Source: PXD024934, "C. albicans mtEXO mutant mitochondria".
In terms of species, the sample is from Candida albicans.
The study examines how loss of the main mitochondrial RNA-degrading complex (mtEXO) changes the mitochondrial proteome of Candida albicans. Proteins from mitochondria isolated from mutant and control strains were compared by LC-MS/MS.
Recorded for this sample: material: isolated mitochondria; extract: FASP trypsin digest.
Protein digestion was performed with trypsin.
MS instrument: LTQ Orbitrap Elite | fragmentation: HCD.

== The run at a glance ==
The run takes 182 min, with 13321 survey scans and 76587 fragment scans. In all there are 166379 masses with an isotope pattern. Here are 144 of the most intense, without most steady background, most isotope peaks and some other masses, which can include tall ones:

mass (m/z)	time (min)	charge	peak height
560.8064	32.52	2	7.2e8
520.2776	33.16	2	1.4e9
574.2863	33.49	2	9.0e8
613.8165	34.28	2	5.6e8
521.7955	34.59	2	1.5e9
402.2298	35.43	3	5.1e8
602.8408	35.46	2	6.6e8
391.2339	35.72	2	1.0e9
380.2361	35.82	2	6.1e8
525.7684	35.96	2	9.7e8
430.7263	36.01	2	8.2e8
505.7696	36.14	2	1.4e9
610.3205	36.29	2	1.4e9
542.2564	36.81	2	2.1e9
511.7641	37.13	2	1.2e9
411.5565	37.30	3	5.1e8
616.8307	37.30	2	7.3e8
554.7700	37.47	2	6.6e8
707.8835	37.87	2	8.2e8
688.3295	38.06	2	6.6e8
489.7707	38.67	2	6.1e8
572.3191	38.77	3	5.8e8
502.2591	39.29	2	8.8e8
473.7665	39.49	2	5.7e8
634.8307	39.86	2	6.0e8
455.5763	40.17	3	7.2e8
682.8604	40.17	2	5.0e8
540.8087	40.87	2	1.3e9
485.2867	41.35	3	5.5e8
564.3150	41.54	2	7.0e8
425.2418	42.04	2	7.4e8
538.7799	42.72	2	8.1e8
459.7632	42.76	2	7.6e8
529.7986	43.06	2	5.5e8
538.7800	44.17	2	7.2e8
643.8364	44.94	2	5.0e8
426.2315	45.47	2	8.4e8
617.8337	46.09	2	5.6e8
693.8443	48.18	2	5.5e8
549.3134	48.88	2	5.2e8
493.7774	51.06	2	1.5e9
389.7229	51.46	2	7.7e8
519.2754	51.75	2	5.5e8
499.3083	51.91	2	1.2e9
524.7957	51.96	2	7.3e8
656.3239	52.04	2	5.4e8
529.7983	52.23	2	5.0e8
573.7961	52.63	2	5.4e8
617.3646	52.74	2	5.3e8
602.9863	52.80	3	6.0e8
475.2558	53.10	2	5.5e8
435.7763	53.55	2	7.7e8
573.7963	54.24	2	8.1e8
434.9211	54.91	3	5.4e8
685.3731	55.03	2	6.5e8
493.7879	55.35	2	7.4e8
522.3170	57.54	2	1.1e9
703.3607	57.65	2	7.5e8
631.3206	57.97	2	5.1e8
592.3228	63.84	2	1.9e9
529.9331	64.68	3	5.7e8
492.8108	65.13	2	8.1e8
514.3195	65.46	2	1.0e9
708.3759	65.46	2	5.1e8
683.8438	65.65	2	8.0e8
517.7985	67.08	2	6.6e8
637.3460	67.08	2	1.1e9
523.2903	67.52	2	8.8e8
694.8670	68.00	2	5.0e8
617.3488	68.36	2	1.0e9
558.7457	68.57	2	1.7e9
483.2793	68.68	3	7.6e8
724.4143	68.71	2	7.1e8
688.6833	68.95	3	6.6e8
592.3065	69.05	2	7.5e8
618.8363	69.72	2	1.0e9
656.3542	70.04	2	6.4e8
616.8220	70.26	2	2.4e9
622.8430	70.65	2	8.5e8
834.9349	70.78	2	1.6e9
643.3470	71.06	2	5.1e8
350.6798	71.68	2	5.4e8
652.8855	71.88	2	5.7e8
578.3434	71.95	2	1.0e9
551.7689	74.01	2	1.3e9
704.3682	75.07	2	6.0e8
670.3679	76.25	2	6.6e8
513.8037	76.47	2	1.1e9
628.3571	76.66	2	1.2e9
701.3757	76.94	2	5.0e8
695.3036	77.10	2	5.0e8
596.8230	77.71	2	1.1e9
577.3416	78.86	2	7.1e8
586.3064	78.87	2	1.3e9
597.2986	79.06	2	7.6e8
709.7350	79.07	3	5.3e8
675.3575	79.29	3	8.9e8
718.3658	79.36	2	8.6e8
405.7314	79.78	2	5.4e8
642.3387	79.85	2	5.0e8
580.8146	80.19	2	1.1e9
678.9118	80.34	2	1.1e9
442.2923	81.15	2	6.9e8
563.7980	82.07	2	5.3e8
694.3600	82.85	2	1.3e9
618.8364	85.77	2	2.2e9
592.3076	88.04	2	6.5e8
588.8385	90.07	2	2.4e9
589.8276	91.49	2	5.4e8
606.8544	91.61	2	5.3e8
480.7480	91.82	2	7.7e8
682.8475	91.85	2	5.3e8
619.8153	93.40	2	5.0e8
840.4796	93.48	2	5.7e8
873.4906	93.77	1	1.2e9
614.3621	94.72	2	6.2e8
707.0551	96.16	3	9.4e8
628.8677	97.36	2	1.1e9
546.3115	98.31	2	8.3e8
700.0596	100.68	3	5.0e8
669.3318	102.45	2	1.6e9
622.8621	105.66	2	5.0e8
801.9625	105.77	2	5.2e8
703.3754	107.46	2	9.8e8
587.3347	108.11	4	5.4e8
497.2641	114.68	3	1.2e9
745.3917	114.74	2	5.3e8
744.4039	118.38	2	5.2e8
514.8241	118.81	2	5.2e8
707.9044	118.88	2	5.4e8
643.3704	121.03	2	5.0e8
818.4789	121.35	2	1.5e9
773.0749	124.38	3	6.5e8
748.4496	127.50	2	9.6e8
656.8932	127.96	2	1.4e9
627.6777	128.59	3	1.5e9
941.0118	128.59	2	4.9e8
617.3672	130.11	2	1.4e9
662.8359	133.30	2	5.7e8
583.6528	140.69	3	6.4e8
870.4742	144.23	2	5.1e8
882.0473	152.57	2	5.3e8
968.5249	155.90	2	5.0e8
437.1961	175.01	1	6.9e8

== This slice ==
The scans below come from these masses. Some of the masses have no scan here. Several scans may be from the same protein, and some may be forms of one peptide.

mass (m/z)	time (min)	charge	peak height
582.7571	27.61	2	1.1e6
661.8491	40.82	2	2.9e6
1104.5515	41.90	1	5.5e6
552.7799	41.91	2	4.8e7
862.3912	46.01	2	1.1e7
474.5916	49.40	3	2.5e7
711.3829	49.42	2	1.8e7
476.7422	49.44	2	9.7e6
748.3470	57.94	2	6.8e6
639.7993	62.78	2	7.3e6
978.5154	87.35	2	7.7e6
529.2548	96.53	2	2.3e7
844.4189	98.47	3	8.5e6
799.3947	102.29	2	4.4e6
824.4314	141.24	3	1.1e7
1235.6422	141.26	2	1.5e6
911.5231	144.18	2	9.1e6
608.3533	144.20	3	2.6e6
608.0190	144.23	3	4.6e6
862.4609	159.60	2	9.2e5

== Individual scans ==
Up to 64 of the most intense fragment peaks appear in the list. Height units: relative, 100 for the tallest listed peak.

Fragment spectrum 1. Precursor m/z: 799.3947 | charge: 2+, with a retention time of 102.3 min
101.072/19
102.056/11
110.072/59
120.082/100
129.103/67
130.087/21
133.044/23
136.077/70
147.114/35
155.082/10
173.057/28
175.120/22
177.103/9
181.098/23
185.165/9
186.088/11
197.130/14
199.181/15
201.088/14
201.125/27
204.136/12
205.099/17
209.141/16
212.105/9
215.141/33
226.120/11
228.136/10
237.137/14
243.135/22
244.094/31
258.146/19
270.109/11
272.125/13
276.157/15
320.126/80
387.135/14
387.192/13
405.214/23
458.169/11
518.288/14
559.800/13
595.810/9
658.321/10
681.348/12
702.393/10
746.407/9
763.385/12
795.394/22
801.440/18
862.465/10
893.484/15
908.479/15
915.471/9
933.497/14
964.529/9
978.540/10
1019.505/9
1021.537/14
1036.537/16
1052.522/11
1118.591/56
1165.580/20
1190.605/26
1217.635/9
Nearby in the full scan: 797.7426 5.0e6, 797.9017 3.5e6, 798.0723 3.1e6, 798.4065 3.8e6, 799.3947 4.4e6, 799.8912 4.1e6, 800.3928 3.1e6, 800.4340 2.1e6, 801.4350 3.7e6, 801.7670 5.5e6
Leading candidate: FGDIEQINYLEEK
Reliability: 99%
Also possible: nothing close
Matched peaks: y1 = 147.11, y2 = 276.16, y4 = 518.29, y5 = 681.35, y6 = 795.39, y7 = 908.48, y8 = 1036.54, y9 = 1165.58, b2 = 205.10, b3 = 320.13, y1-H2O = 129.10, y1-NH3 = 130.09, y2-H2O = 258.15, y3-H2O = 387.19, y8-NH3 = 1019.51, a2 = 177.10, imm(Q) = 101.07, imm(E) = 102.06, imm(F) = 120.08, imm(Y) = 136.08

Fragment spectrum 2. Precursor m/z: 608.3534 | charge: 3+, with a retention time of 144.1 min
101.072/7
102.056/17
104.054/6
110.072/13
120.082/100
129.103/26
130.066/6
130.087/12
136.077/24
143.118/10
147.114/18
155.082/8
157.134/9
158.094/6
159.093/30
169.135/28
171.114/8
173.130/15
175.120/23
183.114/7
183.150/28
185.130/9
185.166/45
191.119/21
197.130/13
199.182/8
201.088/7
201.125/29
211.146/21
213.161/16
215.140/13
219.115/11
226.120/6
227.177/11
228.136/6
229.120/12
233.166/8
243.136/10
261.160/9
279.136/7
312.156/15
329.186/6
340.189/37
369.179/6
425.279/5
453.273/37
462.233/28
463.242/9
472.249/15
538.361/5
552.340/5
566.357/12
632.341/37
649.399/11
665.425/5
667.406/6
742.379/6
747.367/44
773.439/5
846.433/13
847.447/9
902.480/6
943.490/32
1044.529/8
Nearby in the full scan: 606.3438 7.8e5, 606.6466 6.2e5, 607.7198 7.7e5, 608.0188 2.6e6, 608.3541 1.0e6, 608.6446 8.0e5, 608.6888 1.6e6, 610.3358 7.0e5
Leading candidate: VLPLELITPVDGISAER selected as M+1
Reliability: 99%
Also possible: nothing close
Matched peaks: y1 = 175.12, y4 = 462.23, y6 = 632.34, y7 = 747.37, y8 = 846.43, y9 = 943.49, y9(2+) = 472.25, y10 = 1044.53, b2 = 213.16, b5 = 552.34, b6 = 665.43, y1-NH3 = 158.09, y9-H2O(2+) = 463.24, a2 = 185.17, PVD internal = 312.16, GISA internal = 329.19, PLE internal = 340.19, PVDG internal = 369.18, LITP internal = 425.28, LPLE internal = 453.27, PLELI internal = 566.36, PLELIT internal = 667.41, imm(E) = 102.06

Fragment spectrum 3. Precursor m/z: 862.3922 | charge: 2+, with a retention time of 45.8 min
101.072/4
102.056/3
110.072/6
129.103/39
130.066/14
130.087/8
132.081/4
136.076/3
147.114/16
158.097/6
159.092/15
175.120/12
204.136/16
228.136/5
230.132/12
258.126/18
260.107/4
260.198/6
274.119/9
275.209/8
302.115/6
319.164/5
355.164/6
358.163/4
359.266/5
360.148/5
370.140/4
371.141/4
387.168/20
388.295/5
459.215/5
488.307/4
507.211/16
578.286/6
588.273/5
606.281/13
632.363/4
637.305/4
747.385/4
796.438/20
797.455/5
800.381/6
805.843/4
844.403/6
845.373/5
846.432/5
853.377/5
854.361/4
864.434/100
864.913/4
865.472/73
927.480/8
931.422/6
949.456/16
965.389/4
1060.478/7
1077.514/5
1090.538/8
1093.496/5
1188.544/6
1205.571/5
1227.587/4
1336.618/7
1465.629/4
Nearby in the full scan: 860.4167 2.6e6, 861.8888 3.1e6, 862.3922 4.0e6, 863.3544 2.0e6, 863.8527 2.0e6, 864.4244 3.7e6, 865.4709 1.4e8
Leading candidate: WAEMQQSDDEDLKK selected as M+1
Reliability: 99%
Also possible: nothing close
Matched peaks: y1 = 147.11, y2 = 275.21, y3 = 388.30, y5 = 632.36, y6 = 747.39, y8 = 949.46, y9 = 1077.51, y10 = 1205.57, y11 = 1336.62, b2 = 258.13, b3 = 387.17, y1-H2O = 129.10, y1-NH3 = 130.09, y7-H2O = 844.40, y9-NH3 = 1060.48, y10-NH3 = 1188.54, a2 = 230.13, precursor-NH3(2+) = 853.38, EDL internal = 358.16, imm(Q) = 101.07, imm(E) = 102.06, imm(W) = 159.09

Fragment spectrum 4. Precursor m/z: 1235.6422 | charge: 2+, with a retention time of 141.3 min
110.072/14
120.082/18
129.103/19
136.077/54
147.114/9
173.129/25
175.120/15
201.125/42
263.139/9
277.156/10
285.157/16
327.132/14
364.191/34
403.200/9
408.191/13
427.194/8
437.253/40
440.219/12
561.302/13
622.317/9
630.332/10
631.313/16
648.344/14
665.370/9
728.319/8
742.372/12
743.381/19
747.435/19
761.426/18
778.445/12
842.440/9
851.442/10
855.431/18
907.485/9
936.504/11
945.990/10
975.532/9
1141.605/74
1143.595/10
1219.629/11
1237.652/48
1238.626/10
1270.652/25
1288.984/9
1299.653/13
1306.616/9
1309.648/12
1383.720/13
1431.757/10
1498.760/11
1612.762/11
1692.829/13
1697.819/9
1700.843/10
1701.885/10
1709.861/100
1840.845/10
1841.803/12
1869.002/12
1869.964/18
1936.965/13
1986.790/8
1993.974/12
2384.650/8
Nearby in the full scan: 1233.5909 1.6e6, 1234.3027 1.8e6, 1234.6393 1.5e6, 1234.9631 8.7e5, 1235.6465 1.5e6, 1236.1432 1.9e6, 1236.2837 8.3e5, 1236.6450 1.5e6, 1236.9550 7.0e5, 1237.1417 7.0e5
Leading candidate: TVYLGNLPNDLEPHELLDYVR
Reliability: 99%
Also possible: nothing close
Matched peaks: y1 = 175.12, y3 = 437.25, y5 = 665.37, y6 = 778.45, y7 = 907.49, y9 = 1141.61, y10 = 1270.65, y11 = 1383.72, y12 = 1498.76, y14 = 1709.86, y14(2+) = 855.43, y16 = 1936.97, y17 = 1993.97, b2 = 201.13, b3 = 364.19, b6 = 648.34, b7 = 761.43, b15 = 1692.83, b6-H2O = 630.33, b6-NH3 = 631.31, a2 = 173.13, VY internal = 263.14, YL internal = 277.16, LGN internal = 285.16, PND internal = 327.13, LPND internal = 440.22, imm(H) = 110.07, imm(Y) = 136.08

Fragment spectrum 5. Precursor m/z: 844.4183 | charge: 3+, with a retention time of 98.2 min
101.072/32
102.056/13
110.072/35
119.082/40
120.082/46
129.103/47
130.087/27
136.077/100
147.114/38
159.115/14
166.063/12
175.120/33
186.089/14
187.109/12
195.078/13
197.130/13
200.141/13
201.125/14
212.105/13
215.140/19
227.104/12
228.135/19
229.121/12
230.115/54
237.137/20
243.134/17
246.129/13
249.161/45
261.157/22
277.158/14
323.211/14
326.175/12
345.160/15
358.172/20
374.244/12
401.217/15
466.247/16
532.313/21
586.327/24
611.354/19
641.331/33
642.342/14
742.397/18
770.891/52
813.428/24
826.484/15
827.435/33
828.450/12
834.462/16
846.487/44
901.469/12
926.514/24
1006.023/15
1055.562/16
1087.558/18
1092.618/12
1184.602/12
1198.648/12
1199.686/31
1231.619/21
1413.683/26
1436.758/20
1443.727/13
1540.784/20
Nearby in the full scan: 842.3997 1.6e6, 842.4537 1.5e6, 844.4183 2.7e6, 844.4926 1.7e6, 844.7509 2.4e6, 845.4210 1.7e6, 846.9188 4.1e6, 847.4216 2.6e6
Leading candidate: TQQYLEDLPPKFEDSEPIPER
Reliability: 90%
Also possible: nothing close
Matched peaks: y1 = 175.12, y3 = 401.22, y5 = 611.35, y7 = 827.44, y12 = 1443.73, y13 = 1540.78, y13(2+) = 770.89, y17(2+) = 1006.02, y18(2+) = 1087.56, b2 = 230.12, b3 = 358.17, b2-H2O = 212.11, PPK internal = 323.21, DLP internal = 326.18, imm(Q) = 101.07, imm(E) = 102.06, imm(F) = 120.08, imm(Y) = 136.08
Likely interfering peptide: YIDNEELAYIYQR (2+, m/z 845.41): b2 = 277.16, y3 = 466.25, y5 = 742.40, y6 = 813.43, y7 = 926.51, y8 = 1055.56, y9 = 1184.60, y11 = 1413.68

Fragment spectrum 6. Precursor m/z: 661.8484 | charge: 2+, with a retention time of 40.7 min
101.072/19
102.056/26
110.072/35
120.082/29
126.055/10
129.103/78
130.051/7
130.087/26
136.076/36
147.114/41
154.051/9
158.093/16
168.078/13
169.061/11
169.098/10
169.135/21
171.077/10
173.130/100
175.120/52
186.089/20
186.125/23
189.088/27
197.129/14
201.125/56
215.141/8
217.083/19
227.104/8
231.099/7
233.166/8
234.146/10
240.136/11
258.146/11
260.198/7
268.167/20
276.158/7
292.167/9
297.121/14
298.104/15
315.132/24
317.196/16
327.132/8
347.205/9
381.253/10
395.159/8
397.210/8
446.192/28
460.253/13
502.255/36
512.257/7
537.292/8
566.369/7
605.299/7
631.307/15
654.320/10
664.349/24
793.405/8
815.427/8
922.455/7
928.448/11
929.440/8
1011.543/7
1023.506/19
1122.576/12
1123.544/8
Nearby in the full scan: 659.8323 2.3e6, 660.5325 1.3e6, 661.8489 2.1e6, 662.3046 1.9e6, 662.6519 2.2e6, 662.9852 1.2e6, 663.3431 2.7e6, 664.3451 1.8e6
Leading candidate: SIVTEYKPEEK
Reliability: 99%
Also possible: nothing close
Matched peaks: y1 = 147.11, y2 = 276.16, y4 = 502.26, y6(2+) = 397.21, y7 = 922.46, y8 = 1023.51, y8(2+) = 512.26, y9 = 1122.58, b2 = 201.13, y1-H2O = 129.10, y1-NH3 = 130.09, y2-H2O = 258.15, a2 = 173.13, imm(E) = 102.06, imm(Y) = 136.08

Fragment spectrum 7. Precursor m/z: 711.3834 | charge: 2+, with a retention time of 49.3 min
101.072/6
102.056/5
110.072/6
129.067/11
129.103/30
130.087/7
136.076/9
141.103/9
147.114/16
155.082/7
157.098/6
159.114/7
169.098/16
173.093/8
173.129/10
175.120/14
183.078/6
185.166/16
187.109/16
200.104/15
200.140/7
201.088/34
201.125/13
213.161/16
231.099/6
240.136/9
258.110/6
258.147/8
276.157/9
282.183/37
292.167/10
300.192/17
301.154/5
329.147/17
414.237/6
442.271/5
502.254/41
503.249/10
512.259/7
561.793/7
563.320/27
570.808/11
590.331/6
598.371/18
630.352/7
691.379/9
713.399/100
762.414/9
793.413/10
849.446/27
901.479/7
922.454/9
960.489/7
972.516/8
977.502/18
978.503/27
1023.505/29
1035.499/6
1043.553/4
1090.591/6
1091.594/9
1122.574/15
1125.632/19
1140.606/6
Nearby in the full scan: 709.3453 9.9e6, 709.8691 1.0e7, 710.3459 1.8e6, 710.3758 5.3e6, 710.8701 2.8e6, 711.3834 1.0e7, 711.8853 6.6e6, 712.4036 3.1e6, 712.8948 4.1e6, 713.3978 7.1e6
Relative to scan 6, this peptide measures about 99.07 Da heavier. The peaks in common include that scan's y1, y2, y4, y7, y8, y8(2+) and y9. Shifted by that mass: that scan's b2 to 300.19 (b3 here).
Leading candidate: VSIVTEYKPEEK
Reliability: 99%
Also possible: nothing close
Matched peaks: y1 = 147.11, y2 = 276.16, y4 = 502.25, y5 = 630.35, y6 = 793.41, y7 = 922.45, y8 = 1023.51, y8(2+) = 512.26, y9 = 1122.57, y9(2+) = 561.79, b2 = 187.11, b3 = 300.19, y1-H2O = 129.10, y1-NH3 = 130.09, y2-H2O = 258.15, y8-H2O(2+) = 503.25, b2-H2O = 169.10, b3-H2O = 282.18, a2 = 159.11, imm(E) = 102.06, imm(Y) = 136.08
Likely interfering peptide: AGAELQSATSAAVSR (2+, m/z 709.87): b2 = 129.07, y1 = 175.12, b3 = 200.10, b4 = 329.15, y6 = 590.33, y7 = 691.38, y8 = 762.41, y9 = 849.45, y10 = 977.50, y11 = 1090.59

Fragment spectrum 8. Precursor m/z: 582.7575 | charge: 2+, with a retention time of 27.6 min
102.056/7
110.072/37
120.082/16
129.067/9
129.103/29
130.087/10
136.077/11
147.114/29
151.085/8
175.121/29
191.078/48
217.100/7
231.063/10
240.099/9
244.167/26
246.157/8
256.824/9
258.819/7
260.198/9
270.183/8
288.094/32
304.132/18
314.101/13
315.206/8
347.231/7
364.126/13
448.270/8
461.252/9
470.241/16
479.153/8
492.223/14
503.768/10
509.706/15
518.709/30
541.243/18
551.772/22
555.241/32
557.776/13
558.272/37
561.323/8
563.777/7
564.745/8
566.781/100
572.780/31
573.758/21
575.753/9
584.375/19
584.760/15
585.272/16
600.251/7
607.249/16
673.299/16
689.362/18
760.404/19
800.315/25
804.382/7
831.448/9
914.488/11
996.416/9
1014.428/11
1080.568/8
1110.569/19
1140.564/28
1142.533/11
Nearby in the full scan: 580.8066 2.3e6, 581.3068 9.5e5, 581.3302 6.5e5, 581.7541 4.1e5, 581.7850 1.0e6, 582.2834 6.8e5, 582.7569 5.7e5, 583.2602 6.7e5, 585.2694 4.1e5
Leading candidate: unknown

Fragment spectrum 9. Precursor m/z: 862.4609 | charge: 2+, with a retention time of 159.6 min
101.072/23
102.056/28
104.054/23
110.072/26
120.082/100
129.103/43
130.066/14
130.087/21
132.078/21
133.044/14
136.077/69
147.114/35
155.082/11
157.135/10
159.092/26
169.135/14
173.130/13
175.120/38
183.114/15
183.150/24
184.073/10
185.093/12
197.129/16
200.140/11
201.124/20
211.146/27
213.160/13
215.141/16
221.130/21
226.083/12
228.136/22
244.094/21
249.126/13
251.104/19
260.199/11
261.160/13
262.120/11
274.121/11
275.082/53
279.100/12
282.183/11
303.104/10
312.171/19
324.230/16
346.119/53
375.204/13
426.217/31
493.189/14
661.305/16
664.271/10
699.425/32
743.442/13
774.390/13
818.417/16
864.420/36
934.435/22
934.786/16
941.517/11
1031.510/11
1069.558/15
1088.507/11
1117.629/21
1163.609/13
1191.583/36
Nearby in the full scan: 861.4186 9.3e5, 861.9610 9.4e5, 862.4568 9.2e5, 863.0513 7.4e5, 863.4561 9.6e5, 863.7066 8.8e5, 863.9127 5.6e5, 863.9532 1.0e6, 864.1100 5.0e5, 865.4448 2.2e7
Leading candidate: NC(cam)AFINFINIANAIK selected as M+1
Reliability: 99%
Also possible: nothing close
Matched peaks: y1 = 147.11, y2 = 260.20, y7 = 743.44, y10 = 1117.63, b2 = 275.08, b3 = 346.12, b4 = 493.19, y1-H2O = 129.10, y1-NH3 = 130.09, FIN internal = 375.20, imm(F) = 120.08, imm(C(cam)) = 133.04

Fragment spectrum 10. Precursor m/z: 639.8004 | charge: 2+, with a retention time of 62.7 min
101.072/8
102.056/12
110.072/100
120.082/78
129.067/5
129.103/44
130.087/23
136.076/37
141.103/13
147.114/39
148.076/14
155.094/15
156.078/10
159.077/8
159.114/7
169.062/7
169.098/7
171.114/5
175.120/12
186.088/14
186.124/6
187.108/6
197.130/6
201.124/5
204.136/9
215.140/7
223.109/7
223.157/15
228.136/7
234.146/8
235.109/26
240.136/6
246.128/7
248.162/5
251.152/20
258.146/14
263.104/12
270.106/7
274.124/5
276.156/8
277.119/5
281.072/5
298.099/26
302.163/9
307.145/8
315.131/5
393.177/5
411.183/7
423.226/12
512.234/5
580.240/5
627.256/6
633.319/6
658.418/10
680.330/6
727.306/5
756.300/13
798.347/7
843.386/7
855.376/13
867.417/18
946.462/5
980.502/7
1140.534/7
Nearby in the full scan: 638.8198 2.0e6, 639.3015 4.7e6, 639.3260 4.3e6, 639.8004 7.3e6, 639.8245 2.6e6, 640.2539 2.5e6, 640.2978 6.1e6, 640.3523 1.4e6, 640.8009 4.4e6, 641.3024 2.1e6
Leading candidate: HC(cam)ITDEVFEK selected as M+1
Reliability: 99%
Also possible: nothing close
Matched peaks: y1 = 147.11, y2 = 276.16, y3 = 423.23, y7 = 867.42, y8 = 980.50, y9 = 1140.53, b2 = 298.10, b3 = 411.18, b4 = 512.23, b5 = 627.26, b6 = 756.30, b7 = 855.38, y1-H2O = 129.10, y1-NH3 = 130.09, y2-H2O = 258.15, y5-H2O = 633.32, b3-H2O = 393.18, a2 = 270.11, IT-H2O internal = 197.13, IT internal = 215.14, C(cam)I-CO internal = 246.13, C(cam)I internal = 274.12, FE internal = 277.12, imm(E) = 102.06, imm(H) = 110.07, imm(F) = 120.08

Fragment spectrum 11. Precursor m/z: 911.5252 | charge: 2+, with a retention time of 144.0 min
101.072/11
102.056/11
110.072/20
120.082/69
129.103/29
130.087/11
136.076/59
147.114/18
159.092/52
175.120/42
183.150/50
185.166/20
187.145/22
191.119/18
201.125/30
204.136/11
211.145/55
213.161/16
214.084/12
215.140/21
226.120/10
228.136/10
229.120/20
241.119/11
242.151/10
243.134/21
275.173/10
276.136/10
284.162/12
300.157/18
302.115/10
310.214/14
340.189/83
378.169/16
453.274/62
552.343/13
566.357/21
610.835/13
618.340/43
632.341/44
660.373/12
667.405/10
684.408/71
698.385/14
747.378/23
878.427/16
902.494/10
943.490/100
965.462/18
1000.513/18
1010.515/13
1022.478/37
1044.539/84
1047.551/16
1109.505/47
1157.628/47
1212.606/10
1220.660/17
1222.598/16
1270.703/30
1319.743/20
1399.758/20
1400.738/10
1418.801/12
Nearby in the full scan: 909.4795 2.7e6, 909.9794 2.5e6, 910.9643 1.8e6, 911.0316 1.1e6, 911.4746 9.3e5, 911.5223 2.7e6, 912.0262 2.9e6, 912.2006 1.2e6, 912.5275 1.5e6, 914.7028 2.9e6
Leading candidate: VLPLELITPVDGISAER
Reliability: 99%
Also possible: nothing close
Matched peaks: y1 = 175.12, y6 = 632.34, y9 = 943.49, y10 = 1044.54, y11 = 1157.63, y12 = 1270.70, y13 = 1399.76, b2 = 213.16, b3 = 310.21, b5 = 552.34, a2 = 185.17, PLE internal = 340.19, LPLE internal = 453.27, PLELI internal = 566.36, PLELIT internal = 667.41, imm(E) = 102.06

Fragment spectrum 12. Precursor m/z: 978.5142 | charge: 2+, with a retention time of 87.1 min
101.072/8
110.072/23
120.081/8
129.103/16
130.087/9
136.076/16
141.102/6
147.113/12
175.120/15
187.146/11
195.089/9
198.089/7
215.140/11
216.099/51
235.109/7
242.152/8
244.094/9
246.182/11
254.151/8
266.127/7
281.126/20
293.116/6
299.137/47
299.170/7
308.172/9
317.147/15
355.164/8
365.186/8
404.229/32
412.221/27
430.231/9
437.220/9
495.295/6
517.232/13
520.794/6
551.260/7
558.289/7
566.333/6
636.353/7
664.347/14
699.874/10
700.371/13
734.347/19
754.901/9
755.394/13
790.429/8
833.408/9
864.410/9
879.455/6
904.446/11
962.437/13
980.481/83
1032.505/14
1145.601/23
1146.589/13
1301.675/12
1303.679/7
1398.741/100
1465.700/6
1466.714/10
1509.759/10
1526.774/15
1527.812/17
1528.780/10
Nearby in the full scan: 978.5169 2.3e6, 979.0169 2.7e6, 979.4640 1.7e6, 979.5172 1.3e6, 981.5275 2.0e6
Leading candidate: NTTIQPGVLQAVTNDGATR
Reliability: 99%
Also possible: nothing close
Matched peaks: y1 = 175.12, y4 = 404.23, y7 = 734.35, y8 = 833.41, y9 = 904.45, y10 = 1032.51, y11 = 1145.60, y13 = 1301.68, y14 = 1398.74, y14(2+) = 699.87, y15 = 1526.77, b2 = 216.10, b3 = 317.15, b4 = 430.23, b5 = 558.29, y15-NH3 = 1509.76, y15-H2O(2+) = 754.90, y15-NH3(2+) = 755.39, b2-H2O = 198.09, b3-H2O = 299.14, b4-H2O = 412.22, TI-CO internal = 187.15, TI internal = 215.14, IQ internal = 242.15, DGA internal = 244.09, PGV internal = 254.15, QAV internal = 299.17, PGVLQ internal = 495.30, PGVLQA internal = 566.33, imm(Q) = 101.07, y14(2+) iso1 = 700.37

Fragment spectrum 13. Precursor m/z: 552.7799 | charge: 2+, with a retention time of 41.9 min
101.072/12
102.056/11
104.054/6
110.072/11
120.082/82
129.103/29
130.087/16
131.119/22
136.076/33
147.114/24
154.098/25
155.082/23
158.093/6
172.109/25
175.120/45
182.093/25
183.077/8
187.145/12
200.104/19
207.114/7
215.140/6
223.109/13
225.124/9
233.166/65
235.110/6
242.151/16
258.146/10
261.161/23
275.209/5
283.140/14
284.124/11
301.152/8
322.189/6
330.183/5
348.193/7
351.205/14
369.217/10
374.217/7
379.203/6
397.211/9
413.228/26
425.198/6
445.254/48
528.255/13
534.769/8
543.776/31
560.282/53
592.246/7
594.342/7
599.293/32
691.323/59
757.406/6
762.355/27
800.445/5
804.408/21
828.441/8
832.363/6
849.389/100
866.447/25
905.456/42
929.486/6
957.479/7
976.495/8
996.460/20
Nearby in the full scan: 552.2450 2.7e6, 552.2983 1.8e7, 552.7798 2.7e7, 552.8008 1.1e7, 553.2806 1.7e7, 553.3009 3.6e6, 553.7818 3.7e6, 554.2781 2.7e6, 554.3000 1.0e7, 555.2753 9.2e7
Leading candidate: QATLMDAAQR
Reliability: 99%
Also possible: nothing close
Matched peaks: y1 = 175.12, y3 = 374.22, y4 = 445.25, y5 = 560.28, y6 = 691.32, y7 = 804.41, y8 = 905.46, y9 = 976.50, b2 = 200.10, b3 = 301.15, y1-NH3 = 158.09, b2-H2O = 182.09, b2-NH3 = 183.08, b3-H2O = 283.14, b3-NH3 = 284.12, b4-NH3 = 397.21, b5-NH3 = 528.26, a1 = 101.07, a2 = 172.11, precursor-H2O(2+) = 543.78, imm(M) = 104.05

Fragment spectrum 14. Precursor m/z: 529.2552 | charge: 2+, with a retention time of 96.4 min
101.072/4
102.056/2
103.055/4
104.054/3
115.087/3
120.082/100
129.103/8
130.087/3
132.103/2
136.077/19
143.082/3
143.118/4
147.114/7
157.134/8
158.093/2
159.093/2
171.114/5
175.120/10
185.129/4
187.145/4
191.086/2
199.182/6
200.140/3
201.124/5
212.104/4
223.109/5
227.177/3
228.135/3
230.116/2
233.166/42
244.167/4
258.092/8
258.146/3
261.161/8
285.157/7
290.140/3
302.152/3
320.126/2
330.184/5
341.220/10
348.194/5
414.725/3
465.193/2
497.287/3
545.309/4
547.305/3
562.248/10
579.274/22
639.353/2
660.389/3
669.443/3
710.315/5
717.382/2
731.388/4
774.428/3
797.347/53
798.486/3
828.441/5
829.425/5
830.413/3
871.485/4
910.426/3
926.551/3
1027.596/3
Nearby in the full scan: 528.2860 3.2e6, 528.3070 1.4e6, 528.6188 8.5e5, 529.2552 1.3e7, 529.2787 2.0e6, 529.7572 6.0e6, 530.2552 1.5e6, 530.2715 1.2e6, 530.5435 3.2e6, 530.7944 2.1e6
Leading candidate: FISMPC(cam)FR
Reliability: 99%
Also possible: nothing close
Matched peaks: y1 = 175.12, y4 = 579.27, y4(2+) = 290.14, y5 = 710.32, y6 = 797.35, y7 = 910.43, b2 = 261.16, b3 = 348.19, y1-NH3 = 158.09, y3-NH3 = 465.19, y4-NH3 = 562.25, b3-H2O = 330.18, a2 = 233.17, IS internal = 201.12, PC(cam) internal = 258.09, imm(M) = 104.05, imm(F) = 120.08
Likely interfering peptide: IIPWEGLAR (2+, m/z 527.81): b2 = 227.18, y5 = 545.31, b5 = 639.35, y6 = 731.39, y7 = 828.44

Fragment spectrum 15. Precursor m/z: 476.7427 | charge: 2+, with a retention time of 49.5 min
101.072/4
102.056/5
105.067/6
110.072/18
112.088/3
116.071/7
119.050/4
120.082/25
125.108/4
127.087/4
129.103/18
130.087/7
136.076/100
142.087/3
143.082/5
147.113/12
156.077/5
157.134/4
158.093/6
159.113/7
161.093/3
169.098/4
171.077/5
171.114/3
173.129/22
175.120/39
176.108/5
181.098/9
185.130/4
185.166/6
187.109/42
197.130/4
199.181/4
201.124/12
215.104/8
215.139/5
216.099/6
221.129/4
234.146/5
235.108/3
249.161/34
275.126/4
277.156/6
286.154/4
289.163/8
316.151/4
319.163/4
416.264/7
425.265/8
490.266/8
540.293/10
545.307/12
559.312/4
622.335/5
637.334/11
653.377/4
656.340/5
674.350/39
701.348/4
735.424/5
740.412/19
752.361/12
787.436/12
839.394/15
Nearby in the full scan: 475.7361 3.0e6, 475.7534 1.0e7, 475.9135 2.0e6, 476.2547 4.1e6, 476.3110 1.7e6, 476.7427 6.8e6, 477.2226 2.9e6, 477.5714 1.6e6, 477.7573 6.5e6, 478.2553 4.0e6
Leading candidate: LSDFTVDR
Reliability: 99%
Also possible: nothing close
Matched peaks: y1 = 175.12, y4 = 490.27, y5 = 637.33, y6 = 752.36, y7 = 839.39, b2 = 201.12, b3 = 316.15, y1-NH3 = 158.09, a2 = 173.13, imm(R-NH3) = 112.09, imm(F) = 120.08

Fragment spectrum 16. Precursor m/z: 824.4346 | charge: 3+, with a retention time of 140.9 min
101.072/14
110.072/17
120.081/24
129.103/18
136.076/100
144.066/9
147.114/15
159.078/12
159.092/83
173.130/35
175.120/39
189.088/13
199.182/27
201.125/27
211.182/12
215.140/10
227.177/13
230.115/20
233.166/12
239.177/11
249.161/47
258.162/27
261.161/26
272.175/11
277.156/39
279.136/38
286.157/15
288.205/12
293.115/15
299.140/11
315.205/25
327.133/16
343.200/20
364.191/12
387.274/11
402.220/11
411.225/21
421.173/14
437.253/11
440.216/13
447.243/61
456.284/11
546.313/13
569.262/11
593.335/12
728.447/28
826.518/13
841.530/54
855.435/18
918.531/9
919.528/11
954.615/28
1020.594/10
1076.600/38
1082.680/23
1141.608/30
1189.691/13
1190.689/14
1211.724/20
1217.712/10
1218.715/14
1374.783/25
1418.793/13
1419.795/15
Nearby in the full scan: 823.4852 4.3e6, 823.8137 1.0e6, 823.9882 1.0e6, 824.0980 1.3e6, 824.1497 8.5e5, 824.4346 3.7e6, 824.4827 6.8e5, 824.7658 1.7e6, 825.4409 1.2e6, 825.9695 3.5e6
Leading candidate: TVYLGNLPNDLEPHELLDYVR selected as M+1
Reliability: 50%
Also possible: nothing close
Matched peaks: y1 = 175.12, y3 = 437.25, y9 = 1141.61, y14(2+) = 855.44, b2 = 201.13, b3 = 364.19, a2 = 173.13, PND internal = 327.13, LPND internal = 440.22, PNDLE internal = 569.26, imm(H) = 110.07, imm(Y) = 136.08

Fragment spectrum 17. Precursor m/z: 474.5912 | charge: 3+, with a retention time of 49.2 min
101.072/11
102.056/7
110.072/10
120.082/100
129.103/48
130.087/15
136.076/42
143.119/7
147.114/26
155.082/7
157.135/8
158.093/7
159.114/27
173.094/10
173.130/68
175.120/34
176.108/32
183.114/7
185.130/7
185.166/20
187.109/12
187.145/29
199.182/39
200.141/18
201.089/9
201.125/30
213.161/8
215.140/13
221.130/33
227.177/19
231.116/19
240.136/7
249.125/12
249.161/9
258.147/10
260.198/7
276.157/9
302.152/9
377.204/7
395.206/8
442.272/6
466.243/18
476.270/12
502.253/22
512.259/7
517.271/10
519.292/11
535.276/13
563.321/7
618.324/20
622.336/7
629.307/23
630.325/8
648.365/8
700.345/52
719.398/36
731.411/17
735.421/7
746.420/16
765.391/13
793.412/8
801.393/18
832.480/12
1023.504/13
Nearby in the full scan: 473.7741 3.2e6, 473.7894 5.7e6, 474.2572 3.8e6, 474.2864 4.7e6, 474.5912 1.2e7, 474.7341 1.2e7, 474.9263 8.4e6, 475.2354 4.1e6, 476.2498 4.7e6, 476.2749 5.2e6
The same neutral mass as scan 7, at another charge and at about the same time. The peaks in common include that scan's b2, y1, y2, y4, y6, y8 and y8(2+).
Leading candidate: VSIVTEYKPEEK
Reliability: 99%
Also possible: nothing close
Matched peaks: y1 = 147.11, y2 = 276.16, y4 = 502.25, y6 = 793.41, y8 = 1023.50, y8(2+) = 512.26, b2 = 187.11, y1-H2O = 129.10, y1-NH3 = 130.09, y2-H2O = 258.15, a2 = 159.11, imm(E) = 102.06, imm(Y) = 136.08
Likely interfering peptide: FTAYAGYR (2+, m/z 474.73): y1 = 175.12, b2 = 249.13, y3 = 395.21, y4 = 466.24, y5 = 629.31, y6 = 700.35, y7 = 801.39

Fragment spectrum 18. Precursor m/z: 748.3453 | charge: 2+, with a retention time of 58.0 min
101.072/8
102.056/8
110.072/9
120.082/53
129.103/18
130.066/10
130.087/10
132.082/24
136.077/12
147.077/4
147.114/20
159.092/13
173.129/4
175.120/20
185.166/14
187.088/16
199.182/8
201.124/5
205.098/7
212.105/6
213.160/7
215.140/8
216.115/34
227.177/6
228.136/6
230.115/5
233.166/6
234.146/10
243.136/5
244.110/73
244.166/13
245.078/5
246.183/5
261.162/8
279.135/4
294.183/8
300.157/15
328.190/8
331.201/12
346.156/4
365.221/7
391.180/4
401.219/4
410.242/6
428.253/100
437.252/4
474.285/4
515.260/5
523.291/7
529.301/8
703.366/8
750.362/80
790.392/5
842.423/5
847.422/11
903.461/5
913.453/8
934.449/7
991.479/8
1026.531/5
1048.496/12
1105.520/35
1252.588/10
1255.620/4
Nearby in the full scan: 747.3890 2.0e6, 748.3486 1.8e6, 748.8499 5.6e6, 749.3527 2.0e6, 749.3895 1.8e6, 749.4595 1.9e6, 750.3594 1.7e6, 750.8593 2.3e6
Leading candidate: GWFGGGSGSSSTPPSK
Reliability: 99%
Also possible: nothing close
Matched peaks: y1 = 147.11, y2 = 234.15, y3 = 331.20, y4 = 428.25, y5 = 529.30, y7 = 703.37, y8 = 790.39, y9 = 847.42, y10 = 934.45, y11 = 991.48, y12 = 1048.50, y13 = 1105.52, y14 = 1252.59, b2 = 244.11, b3 = 391.18, y1-H2O = 129.10, y1-NH3 = 130.09, y4-H2O = 410.24, a2 = 216.12, FG internal = 205.10, imm(F) = 120.08, imm(W) = 159.09

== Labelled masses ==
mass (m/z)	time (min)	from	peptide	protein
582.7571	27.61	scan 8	unlabelled	-
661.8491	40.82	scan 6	SIVTEYKPEEK	Cytochrome c oxidase assembly protein COX20, mitochondrial (Q5AH72)
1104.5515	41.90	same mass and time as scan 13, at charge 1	QATLMDAAQR	Cytochrome c oxidase assembly protein COX20, mitochondrial (Q5AH72)
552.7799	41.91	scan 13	QATLMDAAQR	Cytochrome c oxidase assembly protein COX20, mitochondrial (Q5AH72)
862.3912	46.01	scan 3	WAEMQQSDDEDLKK selected as M+1	Cytochrome c oxidase assembly protein COX20, mitochondrial (Q5AH72)
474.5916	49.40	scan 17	VSIVTEYKPEEK	Cytochrome c oxidase assembly protein COX20, mitochondrial (Q5AH72)
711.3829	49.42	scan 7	VSIVTEYKPEEK	Cytochrome c oxidase assembly protein COX20, mitochondrial (Q5AH72)
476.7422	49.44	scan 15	LSDFTVDR	Cytochrome c oxidase assembly protein COX20, mitochondrial (Q5AH72)
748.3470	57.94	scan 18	GWFGGGSGSSSTPPSK	Cytochrome c oxidase assembly protein COX20, mitochondrial (Q5AH72)
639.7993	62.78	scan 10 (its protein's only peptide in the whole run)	HC(cam)ITDEVFEK selected as M+1	UBP1 (rests on one peptide)
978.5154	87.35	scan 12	NTTIQPGVLQAVTNDGATR	RRM domain-containing protein (A0A1D8PPY6)
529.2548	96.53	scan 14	FISMPC(cam)FR	Cytochrome c oxidase assembly protein COX20, mitochondrial (Q5AH72)
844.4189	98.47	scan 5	TQQYLEDLPPKFEDSEPIPER	Cytochrome c oxidase assembly protein COX20, mitochondrial (Q5AH72)
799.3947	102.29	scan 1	FGDIEQINYLEEK	RRM domain-containing protein (A0A1D8PPY6)
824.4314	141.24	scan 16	TVYLGNLPNDLEPHELLDYVR selected as M+1 (uncertain)	RRM domain-containing protein (A0A1D8PPY6), if the peptide is right
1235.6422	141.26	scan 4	TVYLGNLPNDLEPHELLDYVR	RRM domain-containing protein (A0A1D8PPY6)
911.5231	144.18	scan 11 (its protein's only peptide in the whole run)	VLPLELITPVDGISAER	UBP1 (rests on one peptide)
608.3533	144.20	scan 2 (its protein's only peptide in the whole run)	VLPLELITPVDGISAER selected as M+1	UBP1 (rests on one peptide)
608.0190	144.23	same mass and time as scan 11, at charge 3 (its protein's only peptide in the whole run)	VLPLELITPVDGISAER	UBP1 (rests on one peptide)
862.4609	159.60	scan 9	NC(cam)AFINFINIANAIK selected as M+1	RRM domain-containing protein (A0A1D8PPY6)

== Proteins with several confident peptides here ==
- Scans 1, 4, 9 and 12: 4 peptides of RRM domain-containing protein (CAALFM_C602690CA, A0A1D8PPY6). These scans cover residues 162-182, 234-252 and 499-526 of its 644 residues. Scan 16 may belong here too.
- Scans 2, 10 and 11: 2 peptides of Ubiquitin carboxyl-terminal hydrolase (UBP1, A0A1D8PKC4). These scans cover residues 314-330 and 434-443 of its 804 residues.
- Scans 3, 5, 6, 7, 13, 14, 15, 17 and 18: 8 peptides of Cytochrome c oxidase assembly protein COX20, mitochondrial (CAALFM_C702480WA, Q5AH72). These scans cover residues 2-60, 63-78 and 150-163 of its 171 residues.